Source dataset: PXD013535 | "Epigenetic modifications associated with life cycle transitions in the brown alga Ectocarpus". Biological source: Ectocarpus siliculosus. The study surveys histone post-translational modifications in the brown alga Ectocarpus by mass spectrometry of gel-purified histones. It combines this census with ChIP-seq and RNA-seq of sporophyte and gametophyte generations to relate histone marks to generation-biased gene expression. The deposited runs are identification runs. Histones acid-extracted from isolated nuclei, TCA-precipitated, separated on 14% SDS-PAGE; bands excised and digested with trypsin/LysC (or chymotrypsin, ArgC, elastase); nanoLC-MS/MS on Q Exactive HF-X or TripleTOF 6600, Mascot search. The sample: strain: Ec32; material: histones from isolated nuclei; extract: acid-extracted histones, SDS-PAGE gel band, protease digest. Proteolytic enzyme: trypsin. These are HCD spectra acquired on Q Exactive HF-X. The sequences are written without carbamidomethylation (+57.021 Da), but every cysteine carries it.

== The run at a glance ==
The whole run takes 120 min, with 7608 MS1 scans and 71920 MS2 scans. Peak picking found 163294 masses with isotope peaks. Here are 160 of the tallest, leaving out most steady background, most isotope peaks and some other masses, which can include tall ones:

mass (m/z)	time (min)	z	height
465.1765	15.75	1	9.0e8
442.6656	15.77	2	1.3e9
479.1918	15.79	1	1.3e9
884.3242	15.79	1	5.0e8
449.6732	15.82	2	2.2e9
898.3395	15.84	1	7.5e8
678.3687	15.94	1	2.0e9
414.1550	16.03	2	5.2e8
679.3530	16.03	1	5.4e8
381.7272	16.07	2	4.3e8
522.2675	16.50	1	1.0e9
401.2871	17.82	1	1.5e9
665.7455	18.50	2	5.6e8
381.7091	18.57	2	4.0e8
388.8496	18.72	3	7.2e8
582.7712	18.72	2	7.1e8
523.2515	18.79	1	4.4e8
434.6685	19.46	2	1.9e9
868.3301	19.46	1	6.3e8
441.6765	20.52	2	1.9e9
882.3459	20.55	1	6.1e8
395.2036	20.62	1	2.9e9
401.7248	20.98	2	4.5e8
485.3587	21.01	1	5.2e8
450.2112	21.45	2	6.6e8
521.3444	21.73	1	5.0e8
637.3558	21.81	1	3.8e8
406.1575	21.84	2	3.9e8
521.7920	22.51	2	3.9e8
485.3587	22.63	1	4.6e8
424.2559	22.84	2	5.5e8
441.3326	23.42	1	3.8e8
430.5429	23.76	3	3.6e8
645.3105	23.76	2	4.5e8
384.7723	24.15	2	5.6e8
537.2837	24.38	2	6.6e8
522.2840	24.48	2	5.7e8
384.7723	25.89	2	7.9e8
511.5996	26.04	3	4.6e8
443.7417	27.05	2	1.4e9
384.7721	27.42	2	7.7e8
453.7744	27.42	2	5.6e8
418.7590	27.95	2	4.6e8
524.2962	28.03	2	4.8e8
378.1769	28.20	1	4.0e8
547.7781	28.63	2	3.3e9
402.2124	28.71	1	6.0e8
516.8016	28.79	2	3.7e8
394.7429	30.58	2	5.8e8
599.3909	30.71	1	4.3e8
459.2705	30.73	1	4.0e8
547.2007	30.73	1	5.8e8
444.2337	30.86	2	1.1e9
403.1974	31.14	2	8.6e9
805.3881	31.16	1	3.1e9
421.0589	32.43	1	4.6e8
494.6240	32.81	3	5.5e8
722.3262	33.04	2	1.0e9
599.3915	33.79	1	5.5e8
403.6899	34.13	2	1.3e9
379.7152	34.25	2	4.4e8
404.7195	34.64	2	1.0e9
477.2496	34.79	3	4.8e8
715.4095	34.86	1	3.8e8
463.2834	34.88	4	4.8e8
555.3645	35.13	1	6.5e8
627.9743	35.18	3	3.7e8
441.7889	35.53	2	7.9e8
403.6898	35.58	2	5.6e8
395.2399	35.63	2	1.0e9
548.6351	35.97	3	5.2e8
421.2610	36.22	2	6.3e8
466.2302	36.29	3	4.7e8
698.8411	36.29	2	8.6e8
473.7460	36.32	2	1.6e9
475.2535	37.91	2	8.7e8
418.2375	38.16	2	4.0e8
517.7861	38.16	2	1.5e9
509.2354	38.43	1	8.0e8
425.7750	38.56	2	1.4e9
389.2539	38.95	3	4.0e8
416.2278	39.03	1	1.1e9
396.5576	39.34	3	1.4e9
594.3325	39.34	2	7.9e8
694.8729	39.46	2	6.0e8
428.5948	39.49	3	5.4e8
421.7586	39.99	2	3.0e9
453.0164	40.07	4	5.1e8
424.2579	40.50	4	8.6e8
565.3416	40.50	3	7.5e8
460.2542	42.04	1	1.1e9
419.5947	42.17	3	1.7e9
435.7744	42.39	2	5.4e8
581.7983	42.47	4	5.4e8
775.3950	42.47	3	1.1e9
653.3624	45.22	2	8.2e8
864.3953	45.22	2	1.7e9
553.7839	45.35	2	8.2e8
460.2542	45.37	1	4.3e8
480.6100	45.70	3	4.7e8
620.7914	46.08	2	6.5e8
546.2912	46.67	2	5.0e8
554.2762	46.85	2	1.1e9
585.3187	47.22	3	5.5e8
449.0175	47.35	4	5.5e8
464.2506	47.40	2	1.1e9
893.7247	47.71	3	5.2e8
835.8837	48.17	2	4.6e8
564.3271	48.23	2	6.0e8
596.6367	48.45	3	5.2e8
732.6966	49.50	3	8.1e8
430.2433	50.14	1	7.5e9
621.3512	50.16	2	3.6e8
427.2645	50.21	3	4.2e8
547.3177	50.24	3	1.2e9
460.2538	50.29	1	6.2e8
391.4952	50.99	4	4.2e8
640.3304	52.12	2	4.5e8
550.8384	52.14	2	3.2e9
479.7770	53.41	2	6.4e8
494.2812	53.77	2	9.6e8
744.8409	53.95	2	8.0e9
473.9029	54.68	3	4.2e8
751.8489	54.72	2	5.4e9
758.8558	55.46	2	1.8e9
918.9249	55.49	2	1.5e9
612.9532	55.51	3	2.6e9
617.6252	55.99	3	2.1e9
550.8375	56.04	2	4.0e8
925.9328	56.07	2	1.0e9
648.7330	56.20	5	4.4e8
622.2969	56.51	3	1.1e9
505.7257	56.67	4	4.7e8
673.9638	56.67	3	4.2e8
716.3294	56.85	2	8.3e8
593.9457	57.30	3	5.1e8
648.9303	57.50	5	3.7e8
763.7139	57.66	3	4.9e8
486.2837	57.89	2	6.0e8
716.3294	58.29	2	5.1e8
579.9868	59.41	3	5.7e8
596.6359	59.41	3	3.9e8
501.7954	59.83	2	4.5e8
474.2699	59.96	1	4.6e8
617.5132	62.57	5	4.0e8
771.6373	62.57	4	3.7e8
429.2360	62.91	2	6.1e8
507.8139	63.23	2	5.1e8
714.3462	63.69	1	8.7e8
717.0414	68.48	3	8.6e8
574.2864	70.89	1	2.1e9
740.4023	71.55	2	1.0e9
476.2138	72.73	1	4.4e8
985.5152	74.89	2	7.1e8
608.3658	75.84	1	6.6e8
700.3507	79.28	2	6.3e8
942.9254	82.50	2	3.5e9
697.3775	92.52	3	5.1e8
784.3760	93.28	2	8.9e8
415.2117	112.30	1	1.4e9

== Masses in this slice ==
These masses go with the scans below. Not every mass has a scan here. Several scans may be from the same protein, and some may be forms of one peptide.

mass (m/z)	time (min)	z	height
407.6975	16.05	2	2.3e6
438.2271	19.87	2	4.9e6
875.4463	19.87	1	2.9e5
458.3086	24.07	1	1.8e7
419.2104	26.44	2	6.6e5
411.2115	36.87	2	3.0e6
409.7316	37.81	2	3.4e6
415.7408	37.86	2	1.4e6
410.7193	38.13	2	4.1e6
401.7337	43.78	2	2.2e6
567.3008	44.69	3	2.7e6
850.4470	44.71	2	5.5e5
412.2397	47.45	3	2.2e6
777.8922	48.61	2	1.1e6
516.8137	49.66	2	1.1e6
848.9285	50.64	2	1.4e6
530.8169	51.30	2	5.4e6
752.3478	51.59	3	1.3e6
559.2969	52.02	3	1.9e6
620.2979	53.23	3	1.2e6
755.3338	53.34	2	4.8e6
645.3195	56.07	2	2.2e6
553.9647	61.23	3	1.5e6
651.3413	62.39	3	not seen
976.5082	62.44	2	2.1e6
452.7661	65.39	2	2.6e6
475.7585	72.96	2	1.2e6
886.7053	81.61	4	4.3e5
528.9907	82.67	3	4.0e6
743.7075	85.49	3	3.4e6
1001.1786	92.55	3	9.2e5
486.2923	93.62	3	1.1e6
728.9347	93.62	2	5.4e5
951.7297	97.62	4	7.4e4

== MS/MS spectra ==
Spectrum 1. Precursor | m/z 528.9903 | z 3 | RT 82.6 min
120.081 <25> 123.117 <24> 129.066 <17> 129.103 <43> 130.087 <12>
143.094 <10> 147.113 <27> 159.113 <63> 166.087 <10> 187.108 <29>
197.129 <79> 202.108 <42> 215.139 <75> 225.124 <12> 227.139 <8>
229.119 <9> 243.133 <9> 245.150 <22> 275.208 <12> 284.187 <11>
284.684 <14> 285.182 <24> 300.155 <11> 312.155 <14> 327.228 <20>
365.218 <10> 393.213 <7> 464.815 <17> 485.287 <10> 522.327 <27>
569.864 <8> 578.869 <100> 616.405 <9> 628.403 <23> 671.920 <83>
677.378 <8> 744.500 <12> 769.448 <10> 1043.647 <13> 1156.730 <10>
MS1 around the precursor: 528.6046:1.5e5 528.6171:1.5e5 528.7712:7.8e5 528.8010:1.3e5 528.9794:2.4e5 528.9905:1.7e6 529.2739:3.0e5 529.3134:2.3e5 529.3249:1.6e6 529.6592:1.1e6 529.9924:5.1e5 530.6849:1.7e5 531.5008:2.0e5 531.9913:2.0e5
Call: EISVLDALKEVLKK
Est. probability: 99%
From: 40S ribosomal protein S12 (Esi_0108_0011, D7FHF7)
Fragment annotation:
mz,ion
129.10,y1-H2O
130.09,y1-NH3
147.11,y1
159.11,SV-CO internal
187.11,SV internal
215.14,a2
225.12,b2-H2O
229.12,LD internal
243.13,b2
275.21,y2
300.16,LDA internal
312.16,b3-H2O
464.82,y8²⁺
485.29,b9²⁺
522.33,y9²⁺
569.86,y10-H2O²⁺
578.87,y10²⁺
616.41,y5
628.40,y11²⁺
671.92,y12²⁺
744.50,y6
1043.65,y9
1156.73,y10

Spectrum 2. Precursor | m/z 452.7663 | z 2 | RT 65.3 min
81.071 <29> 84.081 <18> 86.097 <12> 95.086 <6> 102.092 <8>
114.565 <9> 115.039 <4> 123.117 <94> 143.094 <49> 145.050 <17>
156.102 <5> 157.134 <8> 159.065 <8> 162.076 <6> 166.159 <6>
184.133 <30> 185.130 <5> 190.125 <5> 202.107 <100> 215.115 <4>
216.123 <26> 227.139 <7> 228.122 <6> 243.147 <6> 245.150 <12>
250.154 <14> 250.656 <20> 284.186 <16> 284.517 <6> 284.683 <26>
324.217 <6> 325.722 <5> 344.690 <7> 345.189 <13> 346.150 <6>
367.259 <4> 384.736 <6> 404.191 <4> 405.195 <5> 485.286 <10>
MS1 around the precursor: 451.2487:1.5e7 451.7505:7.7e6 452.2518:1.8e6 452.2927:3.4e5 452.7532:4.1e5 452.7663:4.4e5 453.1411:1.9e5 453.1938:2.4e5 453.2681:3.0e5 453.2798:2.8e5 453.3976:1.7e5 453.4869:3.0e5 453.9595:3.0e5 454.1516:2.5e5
Call: ALIFDGLR
Est. probability: 60%
From: 40S ribosomal protein S12 (Esi_0108_0011, D7FHF7), if the peptide is right
Fragment annotation:
mz,ion
86.10,immonium L/I
157.13,a2
185.13,b2

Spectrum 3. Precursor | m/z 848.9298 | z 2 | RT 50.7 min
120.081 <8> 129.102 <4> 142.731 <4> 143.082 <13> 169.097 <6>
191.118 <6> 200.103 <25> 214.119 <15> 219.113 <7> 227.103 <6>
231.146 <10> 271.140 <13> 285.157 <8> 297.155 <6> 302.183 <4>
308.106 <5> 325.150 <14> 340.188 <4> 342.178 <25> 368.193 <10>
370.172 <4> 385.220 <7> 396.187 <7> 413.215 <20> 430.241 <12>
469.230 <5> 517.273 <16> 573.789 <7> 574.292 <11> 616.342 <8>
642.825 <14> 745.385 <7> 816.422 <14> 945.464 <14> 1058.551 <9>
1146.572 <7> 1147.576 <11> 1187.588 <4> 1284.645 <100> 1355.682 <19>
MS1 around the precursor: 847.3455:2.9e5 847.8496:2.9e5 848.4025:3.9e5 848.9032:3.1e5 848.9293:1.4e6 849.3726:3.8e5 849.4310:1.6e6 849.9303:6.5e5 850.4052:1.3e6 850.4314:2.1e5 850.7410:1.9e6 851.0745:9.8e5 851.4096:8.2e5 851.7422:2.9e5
Call: AAAQAPELEAEVSPTGR
Est. probability: 99%
From: ABC transporter domain-containing protein (Esi_0366_0019, D7FZE8)
Fragment annotation:
mz,ion
143.08,b2
169.10,AP internal
200.10,AQ internal
214.12,b3
227.10,PE internal
271.14,AAQ internal
297.16,QAP internal
325.15,b4-NH3
340.19,PEL internal
342.18,b4
368.19,AQAP internal
385.22,a5
396.19,b5-NH3
413.22,b5
430.24,y4
469.23,PELE internal
517.27,y5
616.34,y6
642.83,y12²⁺
745.39,y7
816.42,y8
945.46,y9
1058.55,y10
1187.59,y11
1284.65,y12
1355.68,y13

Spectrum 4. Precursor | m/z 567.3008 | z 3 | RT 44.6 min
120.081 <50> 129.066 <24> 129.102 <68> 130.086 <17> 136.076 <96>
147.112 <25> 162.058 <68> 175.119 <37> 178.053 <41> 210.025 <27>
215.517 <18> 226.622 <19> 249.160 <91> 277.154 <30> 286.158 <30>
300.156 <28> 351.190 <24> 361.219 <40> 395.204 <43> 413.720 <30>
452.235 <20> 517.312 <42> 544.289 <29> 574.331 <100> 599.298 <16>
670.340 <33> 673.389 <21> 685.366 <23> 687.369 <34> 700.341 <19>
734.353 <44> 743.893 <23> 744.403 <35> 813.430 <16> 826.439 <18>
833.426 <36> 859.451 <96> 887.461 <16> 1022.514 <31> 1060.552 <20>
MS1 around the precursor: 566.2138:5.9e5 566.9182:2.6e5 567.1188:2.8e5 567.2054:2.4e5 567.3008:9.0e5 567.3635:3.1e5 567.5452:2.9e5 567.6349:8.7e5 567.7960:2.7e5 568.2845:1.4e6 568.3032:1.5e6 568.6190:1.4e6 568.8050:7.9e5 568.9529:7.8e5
Call: GASIYHAIANQGGVSVR
Est. probability: 90%
From: ABC transporter domain-containing protein (Esi_0366_0019, D7FZE8)
Fragment annotation:
mz,ion
129.07,b2
136.08,immonium Y
175.12,y1
361.22,y3
517.31,y5
574.33,y6
670.34,b14²⁺
685.37,y7-NH3
700.34,b7
813.43,b8
887.46,y9

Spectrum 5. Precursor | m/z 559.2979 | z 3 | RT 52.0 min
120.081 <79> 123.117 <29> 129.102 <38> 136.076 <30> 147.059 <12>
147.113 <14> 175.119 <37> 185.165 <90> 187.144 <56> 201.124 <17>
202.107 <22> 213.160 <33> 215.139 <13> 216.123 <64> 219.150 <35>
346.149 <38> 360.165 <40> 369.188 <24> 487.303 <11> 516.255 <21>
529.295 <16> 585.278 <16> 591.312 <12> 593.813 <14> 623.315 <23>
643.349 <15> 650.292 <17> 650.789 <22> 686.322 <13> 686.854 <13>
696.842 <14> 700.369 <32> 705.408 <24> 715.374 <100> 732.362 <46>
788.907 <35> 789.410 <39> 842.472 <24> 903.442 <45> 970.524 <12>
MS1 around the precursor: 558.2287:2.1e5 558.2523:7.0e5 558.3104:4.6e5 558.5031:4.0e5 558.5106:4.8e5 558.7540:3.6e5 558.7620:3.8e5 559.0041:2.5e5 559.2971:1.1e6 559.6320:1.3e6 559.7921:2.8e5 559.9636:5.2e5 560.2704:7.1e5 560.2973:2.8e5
Call: VIAFM[Oxidation]QQHFAGAALR
Est. probability: 99%
From: ABC transporter domain-containing protein (Esi_0366_0019, D7FZE8)
Fragment annotation:
mz,ion
120.08,immonium F
175.12,y1
185.17,a2
213.16,b2
487.30,y5
591.31,y11-CH4SO²⁺
623.32,y11²⁺
686.32,b13-NH3²⁺
696.84,y12²⁺
700.37,y13-CH4SO²⁺
705.41,y7
732.36,y13²⁺
788.91,y14²⁺
789.41,y14²⁺ M+1
842.47,y8
970.52,y9

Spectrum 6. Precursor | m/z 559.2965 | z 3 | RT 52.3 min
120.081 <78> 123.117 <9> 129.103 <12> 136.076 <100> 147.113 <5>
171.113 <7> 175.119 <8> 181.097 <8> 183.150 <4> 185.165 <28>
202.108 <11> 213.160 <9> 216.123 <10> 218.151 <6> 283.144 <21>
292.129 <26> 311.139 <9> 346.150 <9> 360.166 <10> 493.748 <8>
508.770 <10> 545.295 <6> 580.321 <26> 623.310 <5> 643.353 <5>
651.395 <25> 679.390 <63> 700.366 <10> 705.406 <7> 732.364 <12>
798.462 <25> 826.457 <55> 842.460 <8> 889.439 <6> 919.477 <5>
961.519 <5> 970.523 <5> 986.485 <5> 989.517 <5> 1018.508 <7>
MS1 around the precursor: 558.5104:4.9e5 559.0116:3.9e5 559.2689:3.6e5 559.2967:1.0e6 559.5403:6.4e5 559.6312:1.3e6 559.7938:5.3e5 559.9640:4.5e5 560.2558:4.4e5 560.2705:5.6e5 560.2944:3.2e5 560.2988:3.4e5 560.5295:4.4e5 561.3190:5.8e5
Same precursor as scan 5 and at about the same time. The peaks in common include that scan's b2, y1, y7, y8, y9, y11²⁺ and y13²⁺.
Call: VIAFM[Oxidation]QQHFAGAALR
Est. probability: 90%
From: ABC transporter domain-containing protein (Esi_0366_0019, D7FZE8)
Fragment annotation:
mz,ion
120.08,immonium F
175.12,y1
185.17,a2
213.16,b2
623.31,y11²⁺
700.37,y13-CH4SO²⁺
705.41,y7
732.36,y13²⁺
842.46,y8
970.52,y9

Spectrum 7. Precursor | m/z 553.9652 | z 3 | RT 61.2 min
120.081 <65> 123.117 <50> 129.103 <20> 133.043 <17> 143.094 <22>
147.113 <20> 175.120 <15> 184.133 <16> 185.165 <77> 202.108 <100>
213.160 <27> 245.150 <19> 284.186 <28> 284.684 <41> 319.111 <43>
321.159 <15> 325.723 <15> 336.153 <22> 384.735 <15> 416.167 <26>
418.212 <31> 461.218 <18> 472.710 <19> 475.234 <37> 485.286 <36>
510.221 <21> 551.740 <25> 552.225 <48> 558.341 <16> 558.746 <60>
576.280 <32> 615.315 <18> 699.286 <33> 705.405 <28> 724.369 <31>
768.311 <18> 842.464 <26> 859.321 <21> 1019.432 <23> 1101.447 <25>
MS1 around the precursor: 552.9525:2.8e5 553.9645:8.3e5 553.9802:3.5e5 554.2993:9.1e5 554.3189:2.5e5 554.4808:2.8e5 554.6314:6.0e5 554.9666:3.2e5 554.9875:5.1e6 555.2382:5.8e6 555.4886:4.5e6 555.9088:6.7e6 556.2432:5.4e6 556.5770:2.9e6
Against scan 6, this peptide measures about 15.99 Da lighter. Shared peaks include scan 6's b2, y1, y7 and y8. Shifted by that mass, divided by the ion's charge: that scan's y11²⁺ to 615.32, y13²⁺ to 724.37.
Call: VIAFMQQHFAGAALR
Est. probability: 90%
From: ABC transporter domain-containing protein (Esi_0366_0019, D7FZE8)
Fragment annotation:
mz,ion
120.08,immonium F
175.12,y1
185.17,a2
213.16,b2
558.34,y6
615.32,y11²⁺
705.41,y7
724.37,y13²⁺
842.46,y8

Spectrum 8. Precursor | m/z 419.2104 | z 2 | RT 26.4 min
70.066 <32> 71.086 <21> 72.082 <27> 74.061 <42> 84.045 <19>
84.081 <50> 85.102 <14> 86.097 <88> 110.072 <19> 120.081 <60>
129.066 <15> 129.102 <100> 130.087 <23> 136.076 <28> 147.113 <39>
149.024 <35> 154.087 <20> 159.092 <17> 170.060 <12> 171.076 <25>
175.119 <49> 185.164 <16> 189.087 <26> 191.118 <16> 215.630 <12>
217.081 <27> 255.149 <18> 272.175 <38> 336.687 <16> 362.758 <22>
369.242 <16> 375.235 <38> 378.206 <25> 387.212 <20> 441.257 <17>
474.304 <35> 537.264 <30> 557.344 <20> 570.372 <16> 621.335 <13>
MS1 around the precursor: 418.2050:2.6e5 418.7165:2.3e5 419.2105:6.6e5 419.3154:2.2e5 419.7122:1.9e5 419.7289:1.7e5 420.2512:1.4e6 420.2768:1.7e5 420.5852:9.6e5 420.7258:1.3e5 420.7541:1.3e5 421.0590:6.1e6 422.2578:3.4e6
Call: TDM[Oxidation]VSIR
Est. probability: 98%
From: ABC transporter domain-containing protein (Esi_0366_0019, D7FZE8)
Fragment annotation:
mz,ion
72.08,immonium V
74.06,a1
86.10,immonium L/I
175.12,y1
189.09,a2
217.08,b2
375.24,y3
387.21,p-CH4SO²⁺
474.30,y4
557.34,y5-CH4SO
621.34,y5

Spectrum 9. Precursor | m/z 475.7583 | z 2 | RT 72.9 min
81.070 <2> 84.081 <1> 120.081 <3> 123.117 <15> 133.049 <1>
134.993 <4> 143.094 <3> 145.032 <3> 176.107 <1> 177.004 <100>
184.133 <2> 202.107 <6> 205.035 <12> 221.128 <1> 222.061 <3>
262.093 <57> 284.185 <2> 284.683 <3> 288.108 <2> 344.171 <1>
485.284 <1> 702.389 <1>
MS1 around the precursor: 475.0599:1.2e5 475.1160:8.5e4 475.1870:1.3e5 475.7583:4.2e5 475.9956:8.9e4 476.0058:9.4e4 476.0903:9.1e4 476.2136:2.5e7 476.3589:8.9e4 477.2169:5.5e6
Call: FTWDLIR
Est. probability: 55%
From: ABC transporter domain-containing protein (Esi_0366_0019, D7FZE8), if the peptide is right
Fragment annotation:
mz,ion
120.08,immonium F
221.13,a2
702.39,y5

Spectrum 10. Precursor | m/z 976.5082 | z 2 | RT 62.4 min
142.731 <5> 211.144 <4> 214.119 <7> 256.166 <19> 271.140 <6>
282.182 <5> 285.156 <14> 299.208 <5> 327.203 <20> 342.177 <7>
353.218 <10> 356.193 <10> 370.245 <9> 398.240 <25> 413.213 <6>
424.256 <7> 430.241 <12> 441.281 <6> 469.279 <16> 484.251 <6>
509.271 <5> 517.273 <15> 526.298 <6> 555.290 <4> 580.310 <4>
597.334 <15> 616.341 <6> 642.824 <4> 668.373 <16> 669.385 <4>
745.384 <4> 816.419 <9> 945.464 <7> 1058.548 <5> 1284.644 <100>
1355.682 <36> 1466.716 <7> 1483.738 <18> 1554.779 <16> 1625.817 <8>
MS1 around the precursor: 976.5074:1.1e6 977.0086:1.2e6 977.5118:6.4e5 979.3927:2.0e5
Compared with scan 3, the neutral mass is about 255.16 Da heavier. The peaks in common include scan 3's y6, y7, y8, y9, y10, y12, y12²⁺ and y13. Shifted by that mass: that scan's b2 to 398.24 (b5 here), b3 to 469.28 (b6 here), b4 to 597.33 (b7 here), b5 to 668.37 (b8 here).
Call: AALAAAQAPELEAEVSPTGR
Est. probability: 99%
From: ABC transporter domain-containing protein (Esi_0366_0019, D7FZE8)
Fragment annotation:
mz,ion
214.12,AAA internal
256.17,b3
271.14,AAQ internal
299.21,a4
327.20,b4
342.18,AAAQ internal
370.25,a5
398.24,b5
413.21,y4-NH3
430.24,y4
441.28,a6
469.28,b6
517.27,y5
580.31,b7-NH3
597.33,b7
616.34,y6
642.82,y12²⁺
668.37,b8
745.38,y7
816.42,y8
945.46,y9
1058.55,y10
1284.64,y12
1355.68,y13
1466.72,y14-NH3
1483.74,y14
1554.78,y15
1625.82,y16

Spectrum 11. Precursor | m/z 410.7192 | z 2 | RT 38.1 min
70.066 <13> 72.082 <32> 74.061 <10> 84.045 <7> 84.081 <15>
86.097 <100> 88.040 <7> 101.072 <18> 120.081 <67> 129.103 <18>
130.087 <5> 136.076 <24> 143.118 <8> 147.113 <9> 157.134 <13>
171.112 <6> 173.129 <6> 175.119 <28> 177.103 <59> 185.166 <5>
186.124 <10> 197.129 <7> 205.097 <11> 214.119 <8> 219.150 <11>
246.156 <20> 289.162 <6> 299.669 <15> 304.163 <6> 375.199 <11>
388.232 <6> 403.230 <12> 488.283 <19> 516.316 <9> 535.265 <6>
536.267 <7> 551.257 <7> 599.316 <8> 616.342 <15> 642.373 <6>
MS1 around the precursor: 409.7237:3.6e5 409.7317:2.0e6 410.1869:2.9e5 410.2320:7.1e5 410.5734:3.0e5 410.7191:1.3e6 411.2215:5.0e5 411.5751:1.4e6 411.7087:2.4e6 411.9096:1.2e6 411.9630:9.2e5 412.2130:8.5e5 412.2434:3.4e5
Call: GFQLEAR
Est. probability: 90%
Runners-up: FGQIEAR [5%]
Different peptides fit this precursor.
From: ABC transporter domain-containing protein (Esi_0366_0019, D7FZE8)
Fragment annotation (best match):
mz,ion
84.05,immonium E-H2O
86.10,immonium L/I
101.07,immonium Q
120.08,immonium F
175.12,y1
177.10,a2
205.10,b2
246.16,y2
299.67,y5-H2O²⁺
375.20,y3
488.28,y4
599.32,y5-NH3
616.34,y5

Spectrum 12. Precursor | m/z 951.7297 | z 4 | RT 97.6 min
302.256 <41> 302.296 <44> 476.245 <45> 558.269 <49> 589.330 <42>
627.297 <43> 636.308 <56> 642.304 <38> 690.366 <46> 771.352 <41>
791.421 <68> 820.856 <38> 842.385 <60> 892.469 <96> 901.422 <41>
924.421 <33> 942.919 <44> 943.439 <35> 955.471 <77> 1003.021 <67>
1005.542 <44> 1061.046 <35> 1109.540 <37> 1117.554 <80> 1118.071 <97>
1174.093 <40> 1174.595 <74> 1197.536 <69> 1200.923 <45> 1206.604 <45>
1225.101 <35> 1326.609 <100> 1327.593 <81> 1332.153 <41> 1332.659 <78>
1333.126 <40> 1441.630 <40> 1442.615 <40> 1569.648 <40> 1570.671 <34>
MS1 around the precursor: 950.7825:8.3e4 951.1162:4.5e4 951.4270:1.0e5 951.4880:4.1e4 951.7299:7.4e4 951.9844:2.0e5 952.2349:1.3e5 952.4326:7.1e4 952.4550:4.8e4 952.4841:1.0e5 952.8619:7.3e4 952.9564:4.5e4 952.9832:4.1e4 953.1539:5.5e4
Call: SVPSSELQEAITNTLNDVGLTEKENELTTTLSGGQK
Est. probability: 90%
From: ABC transporter domain-containing protein (Esi_0366_0019, D7FZE8)
Fragment annotation:
mz,ion
476.25,y5
589.33,y6
642.30,PSSELQ internal
690.37,y7
791.42,y8
892.47,y9
1003.02,y19²⁺
1005.54,y10
1117.55,y21²⁺
1174.09,y22²⁺
1174.60,y22²⁺ M+1
1206.60,y34³⁺
1332.15,y25²⁺
1332.66,y25²⁺ M+1

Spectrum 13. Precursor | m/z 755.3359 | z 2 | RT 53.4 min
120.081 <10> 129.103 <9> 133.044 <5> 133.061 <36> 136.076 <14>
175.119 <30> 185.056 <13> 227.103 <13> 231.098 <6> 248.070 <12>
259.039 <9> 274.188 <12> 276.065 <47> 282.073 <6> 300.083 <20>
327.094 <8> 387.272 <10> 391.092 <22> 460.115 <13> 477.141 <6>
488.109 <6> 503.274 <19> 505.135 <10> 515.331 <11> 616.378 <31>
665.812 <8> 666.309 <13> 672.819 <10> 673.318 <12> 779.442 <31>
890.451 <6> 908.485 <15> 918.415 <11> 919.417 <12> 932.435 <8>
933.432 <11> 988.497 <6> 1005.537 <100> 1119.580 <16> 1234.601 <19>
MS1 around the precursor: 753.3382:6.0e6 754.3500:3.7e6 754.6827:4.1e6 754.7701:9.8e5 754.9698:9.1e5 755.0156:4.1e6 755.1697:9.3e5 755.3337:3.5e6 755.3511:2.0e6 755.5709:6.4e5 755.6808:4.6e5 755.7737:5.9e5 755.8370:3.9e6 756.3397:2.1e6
Call: DCDNPEYTQLVR
Est. probability: 99%
From: 40S ribosomal protein S12 (Esi_0108_0011, D7FHF7)
Fragment annotation:
mz,ion
133.04,immonium C(cam)
136.08,immonium Y
175.12,y1
227.10,PE internal
248.07,a2
274.19,y2
276.07,b2
387.27,y3
391.09,b3
477.14,a4
488.11,b4-NH3
503.27,y8²⁺
505.14,b4
515.33,y4
616.38,y5
779.44,y6
908.49,y7
1005.54,y8
1119.58,y9
1234.60,y10

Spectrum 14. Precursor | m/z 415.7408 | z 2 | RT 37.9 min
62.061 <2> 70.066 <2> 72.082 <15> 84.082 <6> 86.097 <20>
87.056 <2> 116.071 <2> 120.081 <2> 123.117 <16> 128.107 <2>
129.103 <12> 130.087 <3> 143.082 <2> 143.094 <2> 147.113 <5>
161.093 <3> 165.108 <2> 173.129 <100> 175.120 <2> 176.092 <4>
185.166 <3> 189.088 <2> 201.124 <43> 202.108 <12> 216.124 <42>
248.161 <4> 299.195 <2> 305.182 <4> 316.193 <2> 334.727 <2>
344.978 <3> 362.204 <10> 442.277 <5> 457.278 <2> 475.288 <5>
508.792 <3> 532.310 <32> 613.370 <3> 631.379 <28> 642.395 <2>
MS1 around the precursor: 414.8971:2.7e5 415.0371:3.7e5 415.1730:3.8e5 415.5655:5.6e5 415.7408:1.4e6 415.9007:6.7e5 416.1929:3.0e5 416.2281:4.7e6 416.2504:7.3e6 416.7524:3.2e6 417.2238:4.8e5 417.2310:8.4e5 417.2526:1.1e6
Call: STSLGIPR
Est. probability: 55%
From: ABC transporter domain-containing protein (Esi_0366_0019, D7FZE8), if the peptide is right
Fragment annotation:
mz,ion
70.07,immonium P
86.10,immonium L/I
161.09,a2
175.12,y1
189.09,b2
442.28,y4
642.40,y6

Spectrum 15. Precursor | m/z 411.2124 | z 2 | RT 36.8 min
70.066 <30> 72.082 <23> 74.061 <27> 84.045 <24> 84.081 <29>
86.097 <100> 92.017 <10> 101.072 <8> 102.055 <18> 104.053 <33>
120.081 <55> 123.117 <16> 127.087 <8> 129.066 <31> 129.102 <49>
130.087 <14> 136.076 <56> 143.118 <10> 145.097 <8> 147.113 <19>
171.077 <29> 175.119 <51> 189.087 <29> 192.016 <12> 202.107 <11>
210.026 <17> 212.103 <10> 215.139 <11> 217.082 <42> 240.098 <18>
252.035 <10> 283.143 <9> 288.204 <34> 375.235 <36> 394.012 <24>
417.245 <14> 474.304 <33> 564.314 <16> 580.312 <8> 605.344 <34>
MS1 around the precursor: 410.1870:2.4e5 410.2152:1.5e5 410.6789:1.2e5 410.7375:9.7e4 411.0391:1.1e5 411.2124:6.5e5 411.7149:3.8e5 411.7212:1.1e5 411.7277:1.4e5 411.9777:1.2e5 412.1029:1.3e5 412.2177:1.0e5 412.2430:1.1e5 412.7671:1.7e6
Against scan 8, this peptide measures about 16.00 Da lighter. Recurring here: scan 8's b2, y1, y3 and y4. Shifted by that mass: that scan's y5 to 605.34.
Call: TDMVSIR
Est. probability: 99%
From: ABC transporter domain-containing protein (Esi_0366_0019, D7FZE8)
Fragment annotation:
mz,ion
72.08,immonium V
74.06,a1
86.10,immonium L/I
104.05,immonium M
175.12,y1
189.09,a2
217.08,b2
288.20,y2
375.24,y3
474.30,y4
605.34,y5

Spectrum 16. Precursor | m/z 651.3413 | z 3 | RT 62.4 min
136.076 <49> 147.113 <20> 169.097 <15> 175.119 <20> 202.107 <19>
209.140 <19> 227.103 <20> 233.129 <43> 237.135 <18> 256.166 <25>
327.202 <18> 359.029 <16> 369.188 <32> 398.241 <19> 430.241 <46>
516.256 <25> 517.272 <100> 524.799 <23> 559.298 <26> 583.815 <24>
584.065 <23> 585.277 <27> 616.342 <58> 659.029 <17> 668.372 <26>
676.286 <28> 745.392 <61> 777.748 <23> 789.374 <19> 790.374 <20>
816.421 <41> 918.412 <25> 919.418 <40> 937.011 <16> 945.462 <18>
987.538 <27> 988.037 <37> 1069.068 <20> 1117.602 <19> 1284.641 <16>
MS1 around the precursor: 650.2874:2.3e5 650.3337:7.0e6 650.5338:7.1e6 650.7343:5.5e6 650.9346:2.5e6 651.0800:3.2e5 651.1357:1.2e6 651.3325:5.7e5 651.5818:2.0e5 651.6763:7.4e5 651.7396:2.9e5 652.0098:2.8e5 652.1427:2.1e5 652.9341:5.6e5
Same neutral mass as scan 10, in a different charge state and at about the same time. The peaks in common include that scan's b5, b8, y4, y5, y6, y8, y9 and y12.
Call: AALAAAQAPELEAEVSPTGR
Est. probability: 99%
From: ABC transporter domain-containing protein (Esi_0366_0019, D7FZE8)
Fragment annotation:
mz,ion
175.12,y1
256.17,b3
327.20,b4
398.24,b5
430.24,y4
517.27,y5
616.34,y6
668.37,b8
816.42,y8
945.46,y9
1284.64,y12

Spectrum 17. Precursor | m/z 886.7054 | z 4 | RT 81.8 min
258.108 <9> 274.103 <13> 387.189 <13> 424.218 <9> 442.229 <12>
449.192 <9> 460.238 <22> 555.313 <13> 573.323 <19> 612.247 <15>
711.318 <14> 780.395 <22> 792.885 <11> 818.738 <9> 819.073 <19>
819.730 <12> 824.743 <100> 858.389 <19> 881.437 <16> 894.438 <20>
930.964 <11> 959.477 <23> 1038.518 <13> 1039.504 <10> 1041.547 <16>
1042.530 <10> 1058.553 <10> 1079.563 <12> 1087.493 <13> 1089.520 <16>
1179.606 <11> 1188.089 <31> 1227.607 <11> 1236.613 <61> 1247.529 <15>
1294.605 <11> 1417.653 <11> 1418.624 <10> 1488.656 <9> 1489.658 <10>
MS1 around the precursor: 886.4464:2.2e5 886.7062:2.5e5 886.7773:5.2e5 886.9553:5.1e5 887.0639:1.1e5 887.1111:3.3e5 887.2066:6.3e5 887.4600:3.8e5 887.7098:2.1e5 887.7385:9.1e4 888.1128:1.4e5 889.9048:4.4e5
Call: SSTLAILSGELPPTTGSAYLSGFDVGKNPEEIHR
Est. probability: 90%
From: ABC transporter domain-containing protein (Esi_0366_0019, D7FZE8)
Fragment annotation:
mz,ion
258.11,b3-H2O
274.10,SGE internal
387.19,LSGE internal
442.23,b5-H2O
460.24,b5
555.31,b6-H2O
573.32,b6
780.40,y6
792.89,y14²⁺
824.74,y23³⁺
894.44,y7
930.96,y16²⁺
1038.52,y19²⁺
1079.56,y9
1188.09,y22²⁺
1227.61,y23-H2O²⁺
1236.61,y23²⁺

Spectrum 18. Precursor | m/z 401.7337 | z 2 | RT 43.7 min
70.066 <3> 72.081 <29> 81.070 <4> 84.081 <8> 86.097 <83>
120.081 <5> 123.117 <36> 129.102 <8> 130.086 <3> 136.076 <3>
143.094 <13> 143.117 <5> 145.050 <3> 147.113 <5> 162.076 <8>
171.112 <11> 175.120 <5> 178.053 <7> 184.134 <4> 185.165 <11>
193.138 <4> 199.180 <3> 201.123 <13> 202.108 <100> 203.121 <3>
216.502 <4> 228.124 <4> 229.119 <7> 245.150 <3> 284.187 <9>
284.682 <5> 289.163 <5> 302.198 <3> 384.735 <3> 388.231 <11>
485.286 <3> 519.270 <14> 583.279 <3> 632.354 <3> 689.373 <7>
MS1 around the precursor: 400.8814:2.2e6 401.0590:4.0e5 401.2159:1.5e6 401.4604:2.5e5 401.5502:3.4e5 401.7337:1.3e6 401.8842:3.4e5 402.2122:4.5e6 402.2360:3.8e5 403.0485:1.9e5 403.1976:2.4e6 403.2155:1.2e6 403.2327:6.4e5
Call: IGIMVGGR
Est. probability: 95%
From: ABC transporter domain-containing protein (Esi_0366_0019, D7FZE8)
Fragment annotation:
mz,ion
72.08,immonium V
86.10,immonium L/I
143.12,a2
171.11,b2
175.12,y1
289.16,y3
388.23,y4
519.27,y5
632.35,y6
689.37,y7

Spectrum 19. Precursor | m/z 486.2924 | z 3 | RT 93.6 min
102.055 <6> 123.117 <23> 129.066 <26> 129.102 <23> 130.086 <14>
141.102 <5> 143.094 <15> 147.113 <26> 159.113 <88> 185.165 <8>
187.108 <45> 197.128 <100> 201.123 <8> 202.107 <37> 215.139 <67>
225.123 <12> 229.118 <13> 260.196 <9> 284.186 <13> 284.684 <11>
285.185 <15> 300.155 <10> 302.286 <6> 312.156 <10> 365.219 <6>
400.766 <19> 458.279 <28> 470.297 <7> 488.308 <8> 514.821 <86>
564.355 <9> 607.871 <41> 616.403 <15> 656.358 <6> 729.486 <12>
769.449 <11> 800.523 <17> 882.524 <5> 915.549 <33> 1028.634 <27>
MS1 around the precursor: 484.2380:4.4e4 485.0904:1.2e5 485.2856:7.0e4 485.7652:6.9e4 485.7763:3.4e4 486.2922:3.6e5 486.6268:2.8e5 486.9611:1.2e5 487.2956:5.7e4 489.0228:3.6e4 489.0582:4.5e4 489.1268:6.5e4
Relative to scan 1, the neutral mass is about 128.09 Da lighter. The peaks in common include scan 1's y1. Shifted by that mass, divided by the ion's charge: that scan's y5 to 488.31 (y4 here), y6 to 616.40 (y5 here), y8²⁺ to 400.77 (y7²⁺ here), y9 to 915.55 (y8 here), y9²⁺ to 458.28 (y8²⁺ here).
Call: EISVLDALKEVLK
Est. probability: 99%
From: 40S ribosomal protein S12 (Esi_0108_0011, D7FHF7)
Fragment annotation:
mz,ion
102.06,a1
129.10,y1-H2O
130.09,y1-NH3
147.11,y1
159.11,SV-CO internal
187.11,SV internal
201.12,IS internal
215.14,a2
225.12,b2-H2O
229.12,LD internal
260.20,y2
300.16,LDA internal
312.16,b3-H2O
400.77,y7²⁺
458.28,y8²⁺
470.30,y4-H2O
488.31,y4
514.82,y9²⁺
564.36,y10²⁺
607.87,y11²⁺
616.40,y5
729.49,y6
800.52,y7
915.55,y8
1028.63,y9

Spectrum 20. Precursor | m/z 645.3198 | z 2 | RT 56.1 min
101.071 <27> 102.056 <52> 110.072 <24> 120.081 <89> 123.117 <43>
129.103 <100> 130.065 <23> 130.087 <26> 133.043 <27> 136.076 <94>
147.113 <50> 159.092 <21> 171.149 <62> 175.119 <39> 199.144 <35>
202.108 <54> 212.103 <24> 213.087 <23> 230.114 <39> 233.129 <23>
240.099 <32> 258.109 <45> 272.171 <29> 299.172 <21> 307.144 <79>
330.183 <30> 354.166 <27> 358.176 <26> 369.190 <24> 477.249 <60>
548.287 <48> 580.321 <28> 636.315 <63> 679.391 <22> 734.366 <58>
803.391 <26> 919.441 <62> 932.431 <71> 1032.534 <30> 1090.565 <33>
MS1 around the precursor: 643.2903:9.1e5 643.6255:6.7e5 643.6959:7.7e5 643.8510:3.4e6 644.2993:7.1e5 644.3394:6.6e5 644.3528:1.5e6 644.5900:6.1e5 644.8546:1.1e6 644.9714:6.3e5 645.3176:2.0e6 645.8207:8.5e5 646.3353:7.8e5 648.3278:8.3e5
Call: QELGQWAGLCK
Est. probability: 99%
From: 40S ribosomal protein S12 (Esi_0108_0011, D7FHF7)
Fragment annotation:
mz,ion
101.07,a1
102.06,immonium E
129.10,y1-H2O
130.09,y1-NH3
133.04,immonium C(cam)
147.11,y1
159.09,immonium W
230.11,a2
240.10,b2-H2O
258.11,b2
299.17,LGQ internal
307.14,y2
354.17,b3-NH3
477.25,y4
548.29,y5
636.32,p-H2O²⁺
734.37,y6
919.44,y8
1032.53,y9

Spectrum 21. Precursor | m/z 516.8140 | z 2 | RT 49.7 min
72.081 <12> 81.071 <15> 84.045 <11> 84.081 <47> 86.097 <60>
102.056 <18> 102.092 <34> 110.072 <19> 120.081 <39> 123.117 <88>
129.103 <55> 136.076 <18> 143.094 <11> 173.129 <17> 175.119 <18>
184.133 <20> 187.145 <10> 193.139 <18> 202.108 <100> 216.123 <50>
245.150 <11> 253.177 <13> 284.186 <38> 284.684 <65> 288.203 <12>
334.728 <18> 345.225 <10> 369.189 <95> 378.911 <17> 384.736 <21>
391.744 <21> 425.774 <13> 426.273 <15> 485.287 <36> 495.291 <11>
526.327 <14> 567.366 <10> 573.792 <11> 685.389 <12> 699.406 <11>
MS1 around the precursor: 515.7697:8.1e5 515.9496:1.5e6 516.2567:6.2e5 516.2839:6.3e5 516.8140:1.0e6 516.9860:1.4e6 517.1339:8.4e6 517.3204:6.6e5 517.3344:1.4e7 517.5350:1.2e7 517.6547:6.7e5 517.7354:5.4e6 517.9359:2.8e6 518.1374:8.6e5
Call: KALIFDGLR
Est. probability: 90%
From: 40S ribosomal protein S12 (Esi_0108_0011, D7FHF7)
Fragment annotation:
mz,ion
84.08,immonium K-NH3
86.10,immonium L/I
120.08,immonium F
175.12,y1
288.20,y2
345.23,y3

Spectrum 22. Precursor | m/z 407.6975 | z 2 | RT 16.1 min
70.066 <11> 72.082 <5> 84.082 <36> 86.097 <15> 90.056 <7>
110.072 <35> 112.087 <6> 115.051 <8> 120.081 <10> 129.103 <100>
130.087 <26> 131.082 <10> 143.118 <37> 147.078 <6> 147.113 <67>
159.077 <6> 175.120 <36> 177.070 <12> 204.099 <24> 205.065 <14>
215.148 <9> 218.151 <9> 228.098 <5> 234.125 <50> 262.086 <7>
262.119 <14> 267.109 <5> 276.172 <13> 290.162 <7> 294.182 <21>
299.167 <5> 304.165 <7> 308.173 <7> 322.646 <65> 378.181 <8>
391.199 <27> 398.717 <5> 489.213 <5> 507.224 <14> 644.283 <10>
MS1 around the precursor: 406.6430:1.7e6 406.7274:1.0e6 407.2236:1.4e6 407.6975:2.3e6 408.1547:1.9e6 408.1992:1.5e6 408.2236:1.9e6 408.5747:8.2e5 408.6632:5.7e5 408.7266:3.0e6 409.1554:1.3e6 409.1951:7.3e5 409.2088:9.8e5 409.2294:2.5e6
Call: GLHECAK
Est. probability: 99%
From: 40S ribosomal protein S12 (Esi_0108_0011, D7FHF7)
Fragment annotation:
mz,ion
84.08,immonium K-NH3
86.10,immonium L/I
110.07,immonium H
129.10,y1-H2O
130.09,y1-NH3
143.12,a2
147.11,y1
218.15,y2
267.11,HE internal
290.16,b3-H2O
308.17,b3
322.65,y5²⁺
378.18,y3
489.21,y4-H2O
507.22,y4
644.28,y5

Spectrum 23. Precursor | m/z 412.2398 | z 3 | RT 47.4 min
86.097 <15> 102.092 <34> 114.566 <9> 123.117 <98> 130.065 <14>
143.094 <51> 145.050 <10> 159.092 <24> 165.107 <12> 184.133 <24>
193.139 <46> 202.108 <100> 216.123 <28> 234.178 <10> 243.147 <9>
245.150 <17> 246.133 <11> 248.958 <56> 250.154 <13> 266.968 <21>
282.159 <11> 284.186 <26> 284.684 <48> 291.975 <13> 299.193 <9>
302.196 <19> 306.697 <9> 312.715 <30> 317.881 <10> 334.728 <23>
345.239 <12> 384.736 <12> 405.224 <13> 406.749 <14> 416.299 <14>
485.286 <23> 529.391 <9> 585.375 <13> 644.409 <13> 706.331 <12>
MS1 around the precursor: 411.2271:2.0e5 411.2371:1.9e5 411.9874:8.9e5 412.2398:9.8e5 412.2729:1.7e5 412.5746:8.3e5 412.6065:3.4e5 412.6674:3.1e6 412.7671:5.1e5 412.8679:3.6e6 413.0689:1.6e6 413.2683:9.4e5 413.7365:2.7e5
Call: RFTWDLIRK
Est. probability: 90%
From: ABC transporter domain-containing protein (Esi_0366_0019, D7FZE8)
Fragment annotation:
mz,ion
86.10,immonium L/I
159.09,immonium W
405.22,b3
416.30,y3
644.41,y5
706.33,b5

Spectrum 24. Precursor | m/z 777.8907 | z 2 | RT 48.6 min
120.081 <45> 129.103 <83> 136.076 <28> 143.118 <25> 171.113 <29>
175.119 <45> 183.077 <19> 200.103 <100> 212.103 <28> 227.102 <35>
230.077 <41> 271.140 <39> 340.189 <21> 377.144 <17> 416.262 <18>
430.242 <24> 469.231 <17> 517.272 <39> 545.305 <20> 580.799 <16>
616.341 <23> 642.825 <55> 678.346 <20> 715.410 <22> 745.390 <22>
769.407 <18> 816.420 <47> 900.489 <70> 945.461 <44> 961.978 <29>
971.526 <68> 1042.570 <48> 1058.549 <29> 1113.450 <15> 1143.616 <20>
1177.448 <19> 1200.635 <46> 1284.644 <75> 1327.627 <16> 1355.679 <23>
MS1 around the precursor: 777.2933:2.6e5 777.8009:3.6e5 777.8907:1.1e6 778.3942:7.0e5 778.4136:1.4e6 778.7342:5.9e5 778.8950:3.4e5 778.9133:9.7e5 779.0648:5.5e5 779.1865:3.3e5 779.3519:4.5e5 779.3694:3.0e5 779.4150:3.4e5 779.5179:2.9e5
Relative to scan 3, this peptide measures about 142.08 Da lighter. Shared peaks include scan 3's y6, y7, y8, y9, y10, y12, y12²⁺ and y13. Moved by the same mass: that scan's b4 to 200.10 (b2 here), b5 to 271.14 (b3 here).
Call: AQAPELEAEVSPTGR
Est. probability: 99%
From: ABC transporter domain-containing protein (Esi_0366_0019, D7FZE8)
Fragment annotation:
mz,ion
175.12,y1
183.08,b2-NH3
200.10,b2
227.10,PE internal
271.14,b3
340.19,PEL internal
430.24,y4
469.23,PELE internal
517.27,y5
616.34,y6
642.83,y12²⁺
678.35,y13²⁺
745.39,y7
816.42,y8
945.46,y9
1058.55,y10
1284.64,y12
1355.68,y13

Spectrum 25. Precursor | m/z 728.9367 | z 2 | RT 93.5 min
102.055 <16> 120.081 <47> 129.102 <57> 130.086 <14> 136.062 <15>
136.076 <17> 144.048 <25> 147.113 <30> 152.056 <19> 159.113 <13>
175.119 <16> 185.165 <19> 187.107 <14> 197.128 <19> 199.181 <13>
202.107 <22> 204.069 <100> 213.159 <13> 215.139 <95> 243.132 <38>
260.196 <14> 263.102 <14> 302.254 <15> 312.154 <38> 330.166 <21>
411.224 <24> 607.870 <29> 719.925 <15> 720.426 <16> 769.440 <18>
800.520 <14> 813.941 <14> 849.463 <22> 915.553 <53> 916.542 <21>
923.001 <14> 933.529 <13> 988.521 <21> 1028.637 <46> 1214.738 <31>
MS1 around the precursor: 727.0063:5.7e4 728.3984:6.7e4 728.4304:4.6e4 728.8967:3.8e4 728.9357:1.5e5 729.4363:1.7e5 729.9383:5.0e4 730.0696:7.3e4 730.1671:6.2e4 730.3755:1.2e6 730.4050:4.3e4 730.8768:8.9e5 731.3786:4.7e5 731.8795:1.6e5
The same neutral mass as scan 19, at another charge and at about the same time. Shared peaks include scan 19's y1, y2, y7, y8, y9 and y11²⁺.
Call: EISVLDALKEVLK
Est. probability: 99%
From: 40S ribosomal protein S12 (Esi_0108_0011, D7FHF7)
Fragment annotation:
mz,ion
102.06,a1
129.10,y1-H2O
130.09,y1-NH3
147.11,y1
159.11,SV-CO internal
185.17,VL-CO internal
187.11,SV internal
213.16,VL internal
215.14,a2
243.13,b2
260.20,y2
312.15,b3-H2O
330.17,b3
411.22,b4-H2O
607.87,y11²⁺
719.93,p-H2O²⁺
720.43,p-NH3²⁺
800.52,y7
915.55,y8
1028.64,y9
1214.74,y11

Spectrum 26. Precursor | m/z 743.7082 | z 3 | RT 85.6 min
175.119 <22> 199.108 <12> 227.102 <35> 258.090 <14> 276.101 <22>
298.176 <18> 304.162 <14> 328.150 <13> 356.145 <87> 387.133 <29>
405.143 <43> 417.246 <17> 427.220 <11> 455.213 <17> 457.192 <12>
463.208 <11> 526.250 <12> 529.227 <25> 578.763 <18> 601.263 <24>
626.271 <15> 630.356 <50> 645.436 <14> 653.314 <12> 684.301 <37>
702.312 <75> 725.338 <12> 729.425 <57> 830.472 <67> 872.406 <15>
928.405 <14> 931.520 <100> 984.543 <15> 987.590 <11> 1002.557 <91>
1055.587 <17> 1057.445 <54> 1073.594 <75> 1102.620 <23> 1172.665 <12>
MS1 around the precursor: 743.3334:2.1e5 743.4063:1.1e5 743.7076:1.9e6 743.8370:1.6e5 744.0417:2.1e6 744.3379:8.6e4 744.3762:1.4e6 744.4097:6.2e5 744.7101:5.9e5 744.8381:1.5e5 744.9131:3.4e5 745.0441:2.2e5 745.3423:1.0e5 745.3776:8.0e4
Call: no reliable match

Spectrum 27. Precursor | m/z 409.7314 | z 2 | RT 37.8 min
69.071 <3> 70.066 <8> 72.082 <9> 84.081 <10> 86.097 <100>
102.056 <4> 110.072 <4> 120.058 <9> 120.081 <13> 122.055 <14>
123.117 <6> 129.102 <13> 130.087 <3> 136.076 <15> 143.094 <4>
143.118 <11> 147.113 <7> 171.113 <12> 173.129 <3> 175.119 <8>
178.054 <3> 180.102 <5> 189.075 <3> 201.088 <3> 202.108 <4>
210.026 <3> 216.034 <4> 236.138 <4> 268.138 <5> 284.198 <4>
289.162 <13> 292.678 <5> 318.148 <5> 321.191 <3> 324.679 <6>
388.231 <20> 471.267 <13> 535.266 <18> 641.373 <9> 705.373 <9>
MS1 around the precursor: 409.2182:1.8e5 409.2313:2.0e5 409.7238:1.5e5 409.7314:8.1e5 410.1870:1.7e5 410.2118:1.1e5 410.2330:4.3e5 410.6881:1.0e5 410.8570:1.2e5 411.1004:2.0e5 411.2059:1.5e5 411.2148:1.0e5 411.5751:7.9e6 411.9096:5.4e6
Relative to scan 18, the neutral mass is about 16.00 Da heavier. Shared peaks include that scan's b2, y1, y3 and y4. Moved by the same mass: scan 18's y5 to 535.27, y7 to 705.37.
Call: IGIM[Oxidation]VGGR
Est. probability: 95%
From: ABC transporter domain-containing protein (Esi_0366_0019, D7FZE8)
Fragment annotation:
mz,ion
72.08,immonium V
86.10,immonium L/I
143.12,a2
171.11,b2
175.12,y1
236.14,y5-CH4SO²⁺
268.14,y5²⁺
284.20,b3
289.16,y3
292.68,y6-CH4SO²⁺
318.15,GIM[Oxidation] internal
324.68,y6²⁺
388.23,y4
471.27,y5-CH4SO
535.27,y5
641.37,y7-CH4SO
705.37,y7

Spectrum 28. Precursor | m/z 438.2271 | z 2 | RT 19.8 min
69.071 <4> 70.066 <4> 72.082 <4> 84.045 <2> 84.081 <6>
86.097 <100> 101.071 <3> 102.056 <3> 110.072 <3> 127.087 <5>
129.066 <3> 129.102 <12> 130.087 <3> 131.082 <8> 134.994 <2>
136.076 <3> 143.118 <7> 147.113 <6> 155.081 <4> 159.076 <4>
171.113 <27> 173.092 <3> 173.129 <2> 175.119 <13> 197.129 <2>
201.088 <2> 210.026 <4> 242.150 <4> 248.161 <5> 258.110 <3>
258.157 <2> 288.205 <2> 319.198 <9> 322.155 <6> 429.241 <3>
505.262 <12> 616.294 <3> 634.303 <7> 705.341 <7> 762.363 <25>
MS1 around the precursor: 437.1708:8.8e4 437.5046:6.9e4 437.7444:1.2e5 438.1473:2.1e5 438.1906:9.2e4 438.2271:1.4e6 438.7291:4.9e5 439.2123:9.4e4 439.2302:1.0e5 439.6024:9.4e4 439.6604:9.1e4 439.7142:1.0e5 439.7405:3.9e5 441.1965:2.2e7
Call: IGAEGEATK
Est. probability: 99%
From: 40S ribosomal protein S12 (Esi_0108_0011, D7FHF7)
Fragment annotation:
mz,ion
84.05,immonium E-H2O
84.08,immonium K-NH3
86.10,immonium L/I
101.07,GA-CO internal
102.06,immonium E
129.07,GA internal
129.10,y1-H2O
130.09,y1-NH3
143.12,a2
147.11,y1
155.08,AT-H2O internal
171.11,b2
173.09,AT internal
201.09,AE internal
242.15,b3
248.16,y2
258.11,GAE internal
319.20,y3
505.26,y5
616.29,y6-H2O
634.30,y6
705.34,y7
762.36,y8

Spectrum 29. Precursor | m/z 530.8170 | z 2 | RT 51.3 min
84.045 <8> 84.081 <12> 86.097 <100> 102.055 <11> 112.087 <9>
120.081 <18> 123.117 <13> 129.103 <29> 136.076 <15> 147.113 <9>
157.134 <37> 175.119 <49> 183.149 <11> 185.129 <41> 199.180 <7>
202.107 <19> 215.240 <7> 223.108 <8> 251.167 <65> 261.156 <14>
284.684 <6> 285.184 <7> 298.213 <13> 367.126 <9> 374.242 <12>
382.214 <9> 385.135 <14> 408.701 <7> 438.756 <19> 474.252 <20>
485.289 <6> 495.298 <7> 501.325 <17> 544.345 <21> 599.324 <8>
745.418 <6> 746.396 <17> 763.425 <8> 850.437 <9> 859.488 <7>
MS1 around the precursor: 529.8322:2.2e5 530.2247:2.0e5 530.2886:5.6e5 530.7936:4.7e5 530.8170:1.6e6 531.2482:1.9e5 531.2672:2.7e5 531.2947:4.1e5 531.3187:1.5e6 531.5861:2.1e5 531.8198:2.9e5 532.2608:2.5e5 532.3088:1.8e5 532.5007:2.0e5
Call: ALIFDGLRR
Est. probability: 98%
From: 40S ribosomal protein S12 (Esi_0108_0011, D7FHF7)
Fragment annotation:
mz,ion
86.10,immonium L/I
112.09,immonium R-NH3
120.08,immonium F
157.13,a2
175.12,y1
185.13,b2
251.17,y4²⁺
298.21,b3
374.24,LIF internal
382.21,y6²⁺
438.76,y7²⁺
495.30,y8²⁺
501.33,y4
599.32,b6-H2O
745.42,y6-H2O
746.40,y6-NH3
763.43,y6

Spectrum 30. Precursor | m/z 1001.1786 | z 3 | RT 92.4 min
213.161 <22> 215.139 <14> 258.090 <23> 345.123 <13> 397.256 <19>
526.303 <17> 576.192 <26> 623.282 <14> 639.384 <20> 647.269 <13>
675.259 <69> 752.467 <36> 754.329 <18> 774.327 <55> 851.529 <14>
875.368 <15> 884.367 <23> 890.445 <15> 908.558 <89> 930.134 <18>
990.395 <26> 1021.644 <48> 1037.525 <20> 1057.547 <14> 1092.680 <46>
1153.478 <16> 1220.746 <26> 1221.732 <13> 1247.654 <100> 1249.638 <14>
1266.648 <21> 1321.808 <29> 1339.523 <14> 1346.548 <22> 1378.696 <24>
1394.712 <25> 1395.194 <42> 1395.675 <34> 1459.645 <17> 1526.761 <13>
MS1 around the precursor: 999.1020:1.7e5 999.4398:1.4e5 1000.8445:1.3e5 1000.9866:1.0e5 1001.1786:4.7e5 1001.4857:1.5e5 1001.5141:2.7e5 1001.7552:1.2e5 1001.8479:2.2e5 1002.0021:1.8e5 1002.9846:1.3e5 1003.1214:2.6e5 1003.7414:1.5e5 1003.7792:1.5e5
Call: IVPCSCAVVTDYGEQTQALGVLLEHLK at M+1
Est. probability: 90%
From: 40S ribosomal protein S12 (Esi_0108_0011, D7FHF7)
Fragment annotation:
mz,ion
213.16,b2
345.12,PCS internal
397.26,y3
526.30,y4
576.19,PCSCA internal
639.38,y5
675.26,PCSCAV internal
752.47,y6
851.53,y7
908.56,y8
930.13,y25³⁺
1021.64,y9
1092.68,y10
1220.75,y11

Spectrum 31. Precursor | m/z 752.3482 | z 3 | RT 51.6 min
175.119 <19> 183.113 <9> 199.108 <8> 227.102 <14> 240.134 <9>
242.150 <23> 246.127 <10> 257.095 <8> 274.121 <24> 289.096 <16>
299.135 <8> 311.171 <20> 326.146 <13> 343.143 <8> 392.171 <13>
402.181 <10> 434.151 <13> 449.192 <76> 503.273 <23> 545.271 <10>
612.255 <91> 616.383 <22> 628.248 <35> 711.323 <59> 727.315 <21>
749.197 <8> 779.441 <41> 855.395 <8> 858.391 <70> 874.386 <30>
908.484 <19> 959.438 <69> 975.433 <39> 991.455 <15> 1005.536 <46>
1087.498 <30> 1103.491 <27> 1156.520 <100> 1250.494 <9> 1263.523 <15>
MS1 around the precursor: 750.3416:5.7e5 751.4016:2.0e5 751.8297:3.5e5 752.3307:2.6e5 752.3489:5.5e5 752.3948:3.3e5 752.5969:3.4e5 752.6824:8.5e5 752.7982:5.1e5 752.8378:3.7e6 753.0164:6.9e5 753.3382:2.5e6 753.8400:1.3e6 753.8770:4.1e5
Compared with scan 13, this peptide measures about 745.37 Da heavier. The peaks in common include that scan's y1, y5, y6, y7, y8 and y8²⁺. Shifted by that mass: that scan's b4 to 1250.49 (b10 here).
Call: LCCLAKDCDNPEYTQLVR
Est. probability: 90%
From: 40S ribosomal protein S12 (Esi_0108_0011, D7FHF7)
Fragment annotation:
mz,ion
175.12,y1
246.13,a2
274.12,b2
434.15,b3
503.27,y8²⁺
616.38,y5
779.44,y6
908.48,y7
991.46,y16²⁺
1005.54,y8
1250.49,b10

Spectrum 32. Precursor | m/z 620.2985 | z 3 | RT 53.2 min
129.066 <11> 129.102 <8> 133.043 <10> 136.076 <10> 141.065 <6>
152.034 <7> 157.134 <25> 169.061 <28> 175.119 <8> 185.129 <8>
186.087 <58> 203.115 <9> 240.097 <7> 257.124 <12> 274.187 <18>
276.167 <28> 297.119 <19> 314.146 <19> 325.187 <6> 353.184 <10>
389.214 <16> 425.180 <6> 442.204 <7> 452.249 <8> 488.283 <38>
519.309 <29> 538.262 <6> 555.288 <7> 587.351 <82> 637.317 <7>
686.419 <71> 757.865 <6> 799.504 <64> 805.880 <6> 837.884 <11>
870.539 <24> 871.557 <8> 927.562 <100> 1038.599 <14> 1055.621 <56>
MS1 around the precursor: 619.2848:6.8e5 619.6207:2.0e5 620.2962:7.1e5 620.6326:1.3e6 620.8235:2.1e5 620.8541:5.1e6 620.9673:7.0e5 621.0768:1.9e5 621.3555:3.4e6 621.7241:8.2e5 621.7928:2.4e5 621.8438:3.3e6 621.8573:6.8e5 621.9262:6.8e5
Call: ALCDEGNVHLIM[Oxidation]VDTR
Est. probability: 90%
From: 40S ribosomal protein S12 (Esi_0108_0011, D7FHF7)
Fragment annotation:
mz,ion
133.04,immonium C(cam)
157.13,a2
175.12,y1
185.13,b2
276.17,y2
757.87,y13²⁺
805.88,y14-CH4SO²⁺
837.88,y14²⁺
Looks chimeric with: GQQGALVVVDRV [z=2] - b2 186.09, y2 274.19, b3 314.15, y3 389.21, b5 442.20, y4 488.28, b6 555.29, y5 587.35, y6 686.42, y7 799.50, y8 870.54, y9 927.56, y10 1055.62

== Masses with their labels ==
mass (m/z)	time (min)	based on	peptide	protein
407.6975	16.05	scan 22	GLHECAK	40S ribosomal protein S12 (D7FHF7)
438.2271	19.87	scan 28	IGAEGEATK	40S ribosomal protein S12 (D7FHF7)
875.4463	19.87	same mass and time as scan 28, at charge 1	IGAEGEATK	40S ribosomal protein S12 (D7FHF7)
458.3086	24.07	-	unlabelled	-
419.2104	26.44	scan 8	TDM[Oxidation]VSIR	ABC transporter domain-containing protein (D7FZE8)
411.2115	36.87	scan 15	TDMVSIR	ABC transporter domain-containing protein (D7FZE8)
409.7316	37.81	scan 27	IGIM[Oxidation]VGGR	ABC transporter domain-containing protein (D7FZE8)
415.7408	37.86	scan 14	STSLGIPR (uncertain)	ABC transporter domain-containing protein (D7FZE8), if the peptide is right
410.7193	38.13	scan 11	GFQLEAR	ABC transporter domain-containing protein (D7FZE8)
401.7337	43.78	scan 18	IGIMVGGR	ABC transporter domain-containing protein (D7FZE8)
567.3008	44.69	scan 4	GASIYHAIANQGGVSVR	ABC transporter domain-containing protein (D7FZE8)
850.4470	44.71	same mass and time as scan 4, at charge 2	GASIYHAIANQGGVSVR	ABC transporter domain-containing protein (D7FZE8)
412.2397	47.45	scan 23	RFTWDLIRK	ABC transporter domain-containing protein (D7FZE8)
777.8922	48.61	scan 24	AQAPELEAEVSPTGR	ABC transporter domain-containing protein (D7FZE8)
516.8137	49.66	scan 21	KALIFDGLR	40S ribosomal protein S12 (D7FHF7)
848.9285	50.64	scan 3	AAAQAPELEAEVSPTGR	ABC transporter domain-containing protein (D7FZE8)
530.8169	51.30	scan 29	ALIFDGLRR	40S ribosomal protein S12 (D7FHF7)
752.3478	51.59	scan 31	LCCLAKDCDNPEYTQLVR	40S ribosomal protein S12 (D7FHF7)
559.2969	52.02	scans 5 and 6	VIAFM[Oxidation]QQHFAGAALR	ABC transporter domain-containing protein (D7FZE8)
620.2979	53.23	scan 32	ALCDEGNVHLIM[Oxidation]VDTR	40S ribosomal protein S12 (D7FHF7)
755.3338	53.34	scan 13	DCDNPEYTQLVR	40S ribosomal protein S12 (D7FHF7)
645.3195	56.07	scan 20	QELGQWAGLCK	40S ribosomal protein S12 (D7FHF7)
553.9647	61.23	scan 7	VIAFMQQHFAGAALR	ABC transporter domain-containing protein (D7FZE8)
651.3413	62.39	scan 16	AALAAAQAPELEAEVSPTGR	ABC transporter domain-containing protein (D7FZE8)
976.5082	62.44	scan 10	AALAAAQAPELEAEVSPTGR	ABC transporter domain-containing protein (D7FZE8)
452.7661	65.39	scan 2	ALIFDGLR (uncertain)	40S ribosomal protein S12 (D7FHF7), if the peptide is right
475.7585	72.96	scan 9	FTWDLIR (uncertain)	ABC transporter domain-containing protein (D7FZE8), if the peptide is right
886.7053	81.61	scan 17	SSTLAILSGELPPTTGSAYLSGFDVGKNPEEIHR	ABC transporter domain-containing protein (D7FZE8)
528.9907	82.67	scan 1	EISVLDALKEVLKK	40S ribosomal protein S12 (D7FHF7)
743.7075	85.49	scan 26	unlabelled	-
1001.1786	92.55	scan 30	IVPCSCAVVTDYGEQTQALGVLLEHLK at M+1	40S ribosomal protein S12 (D7FHF7)
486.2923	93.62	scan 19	EISVLDALKEVLK	40S ribosomal protein S12 (D7FHF7)
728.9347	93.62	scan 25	EISVLDALKEVLK	40S ribosomal protein S12 (D7FHF7)
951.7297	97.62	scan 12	SVPSSELQEAITNTLNDVGLTEKENELTTTLSGGQK	ABC transporter domain-containing protein (D7FZE8)

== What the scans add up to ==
- Scans 1, 13, 19, 20, 21, 22, 25, 28, 29, 30, 31 and 32: 11 peptides of 40S ribosomal protein S12 (Esi_0108_0011, D7FHF7). These scans cover residues 19-48 and 57-137 of its 141 residues. Scan 2 may belong here too.
- Scans 3, 4, 5, 6, 7, 8, 10, 11, 12, 15, 16, 17, 18, 23, 24 and 27: 11 peptides of ABC transporter domain-containing protein (Esi_0366_0019, D7FZE8). These scans cover residues 743-749, 779-814, 845-853, 1588-1621, 1751-1758, 1775-1781, 1816-1852 and 1867-1881 of its 1948 residues. Scans 9 and 14 may belong here too.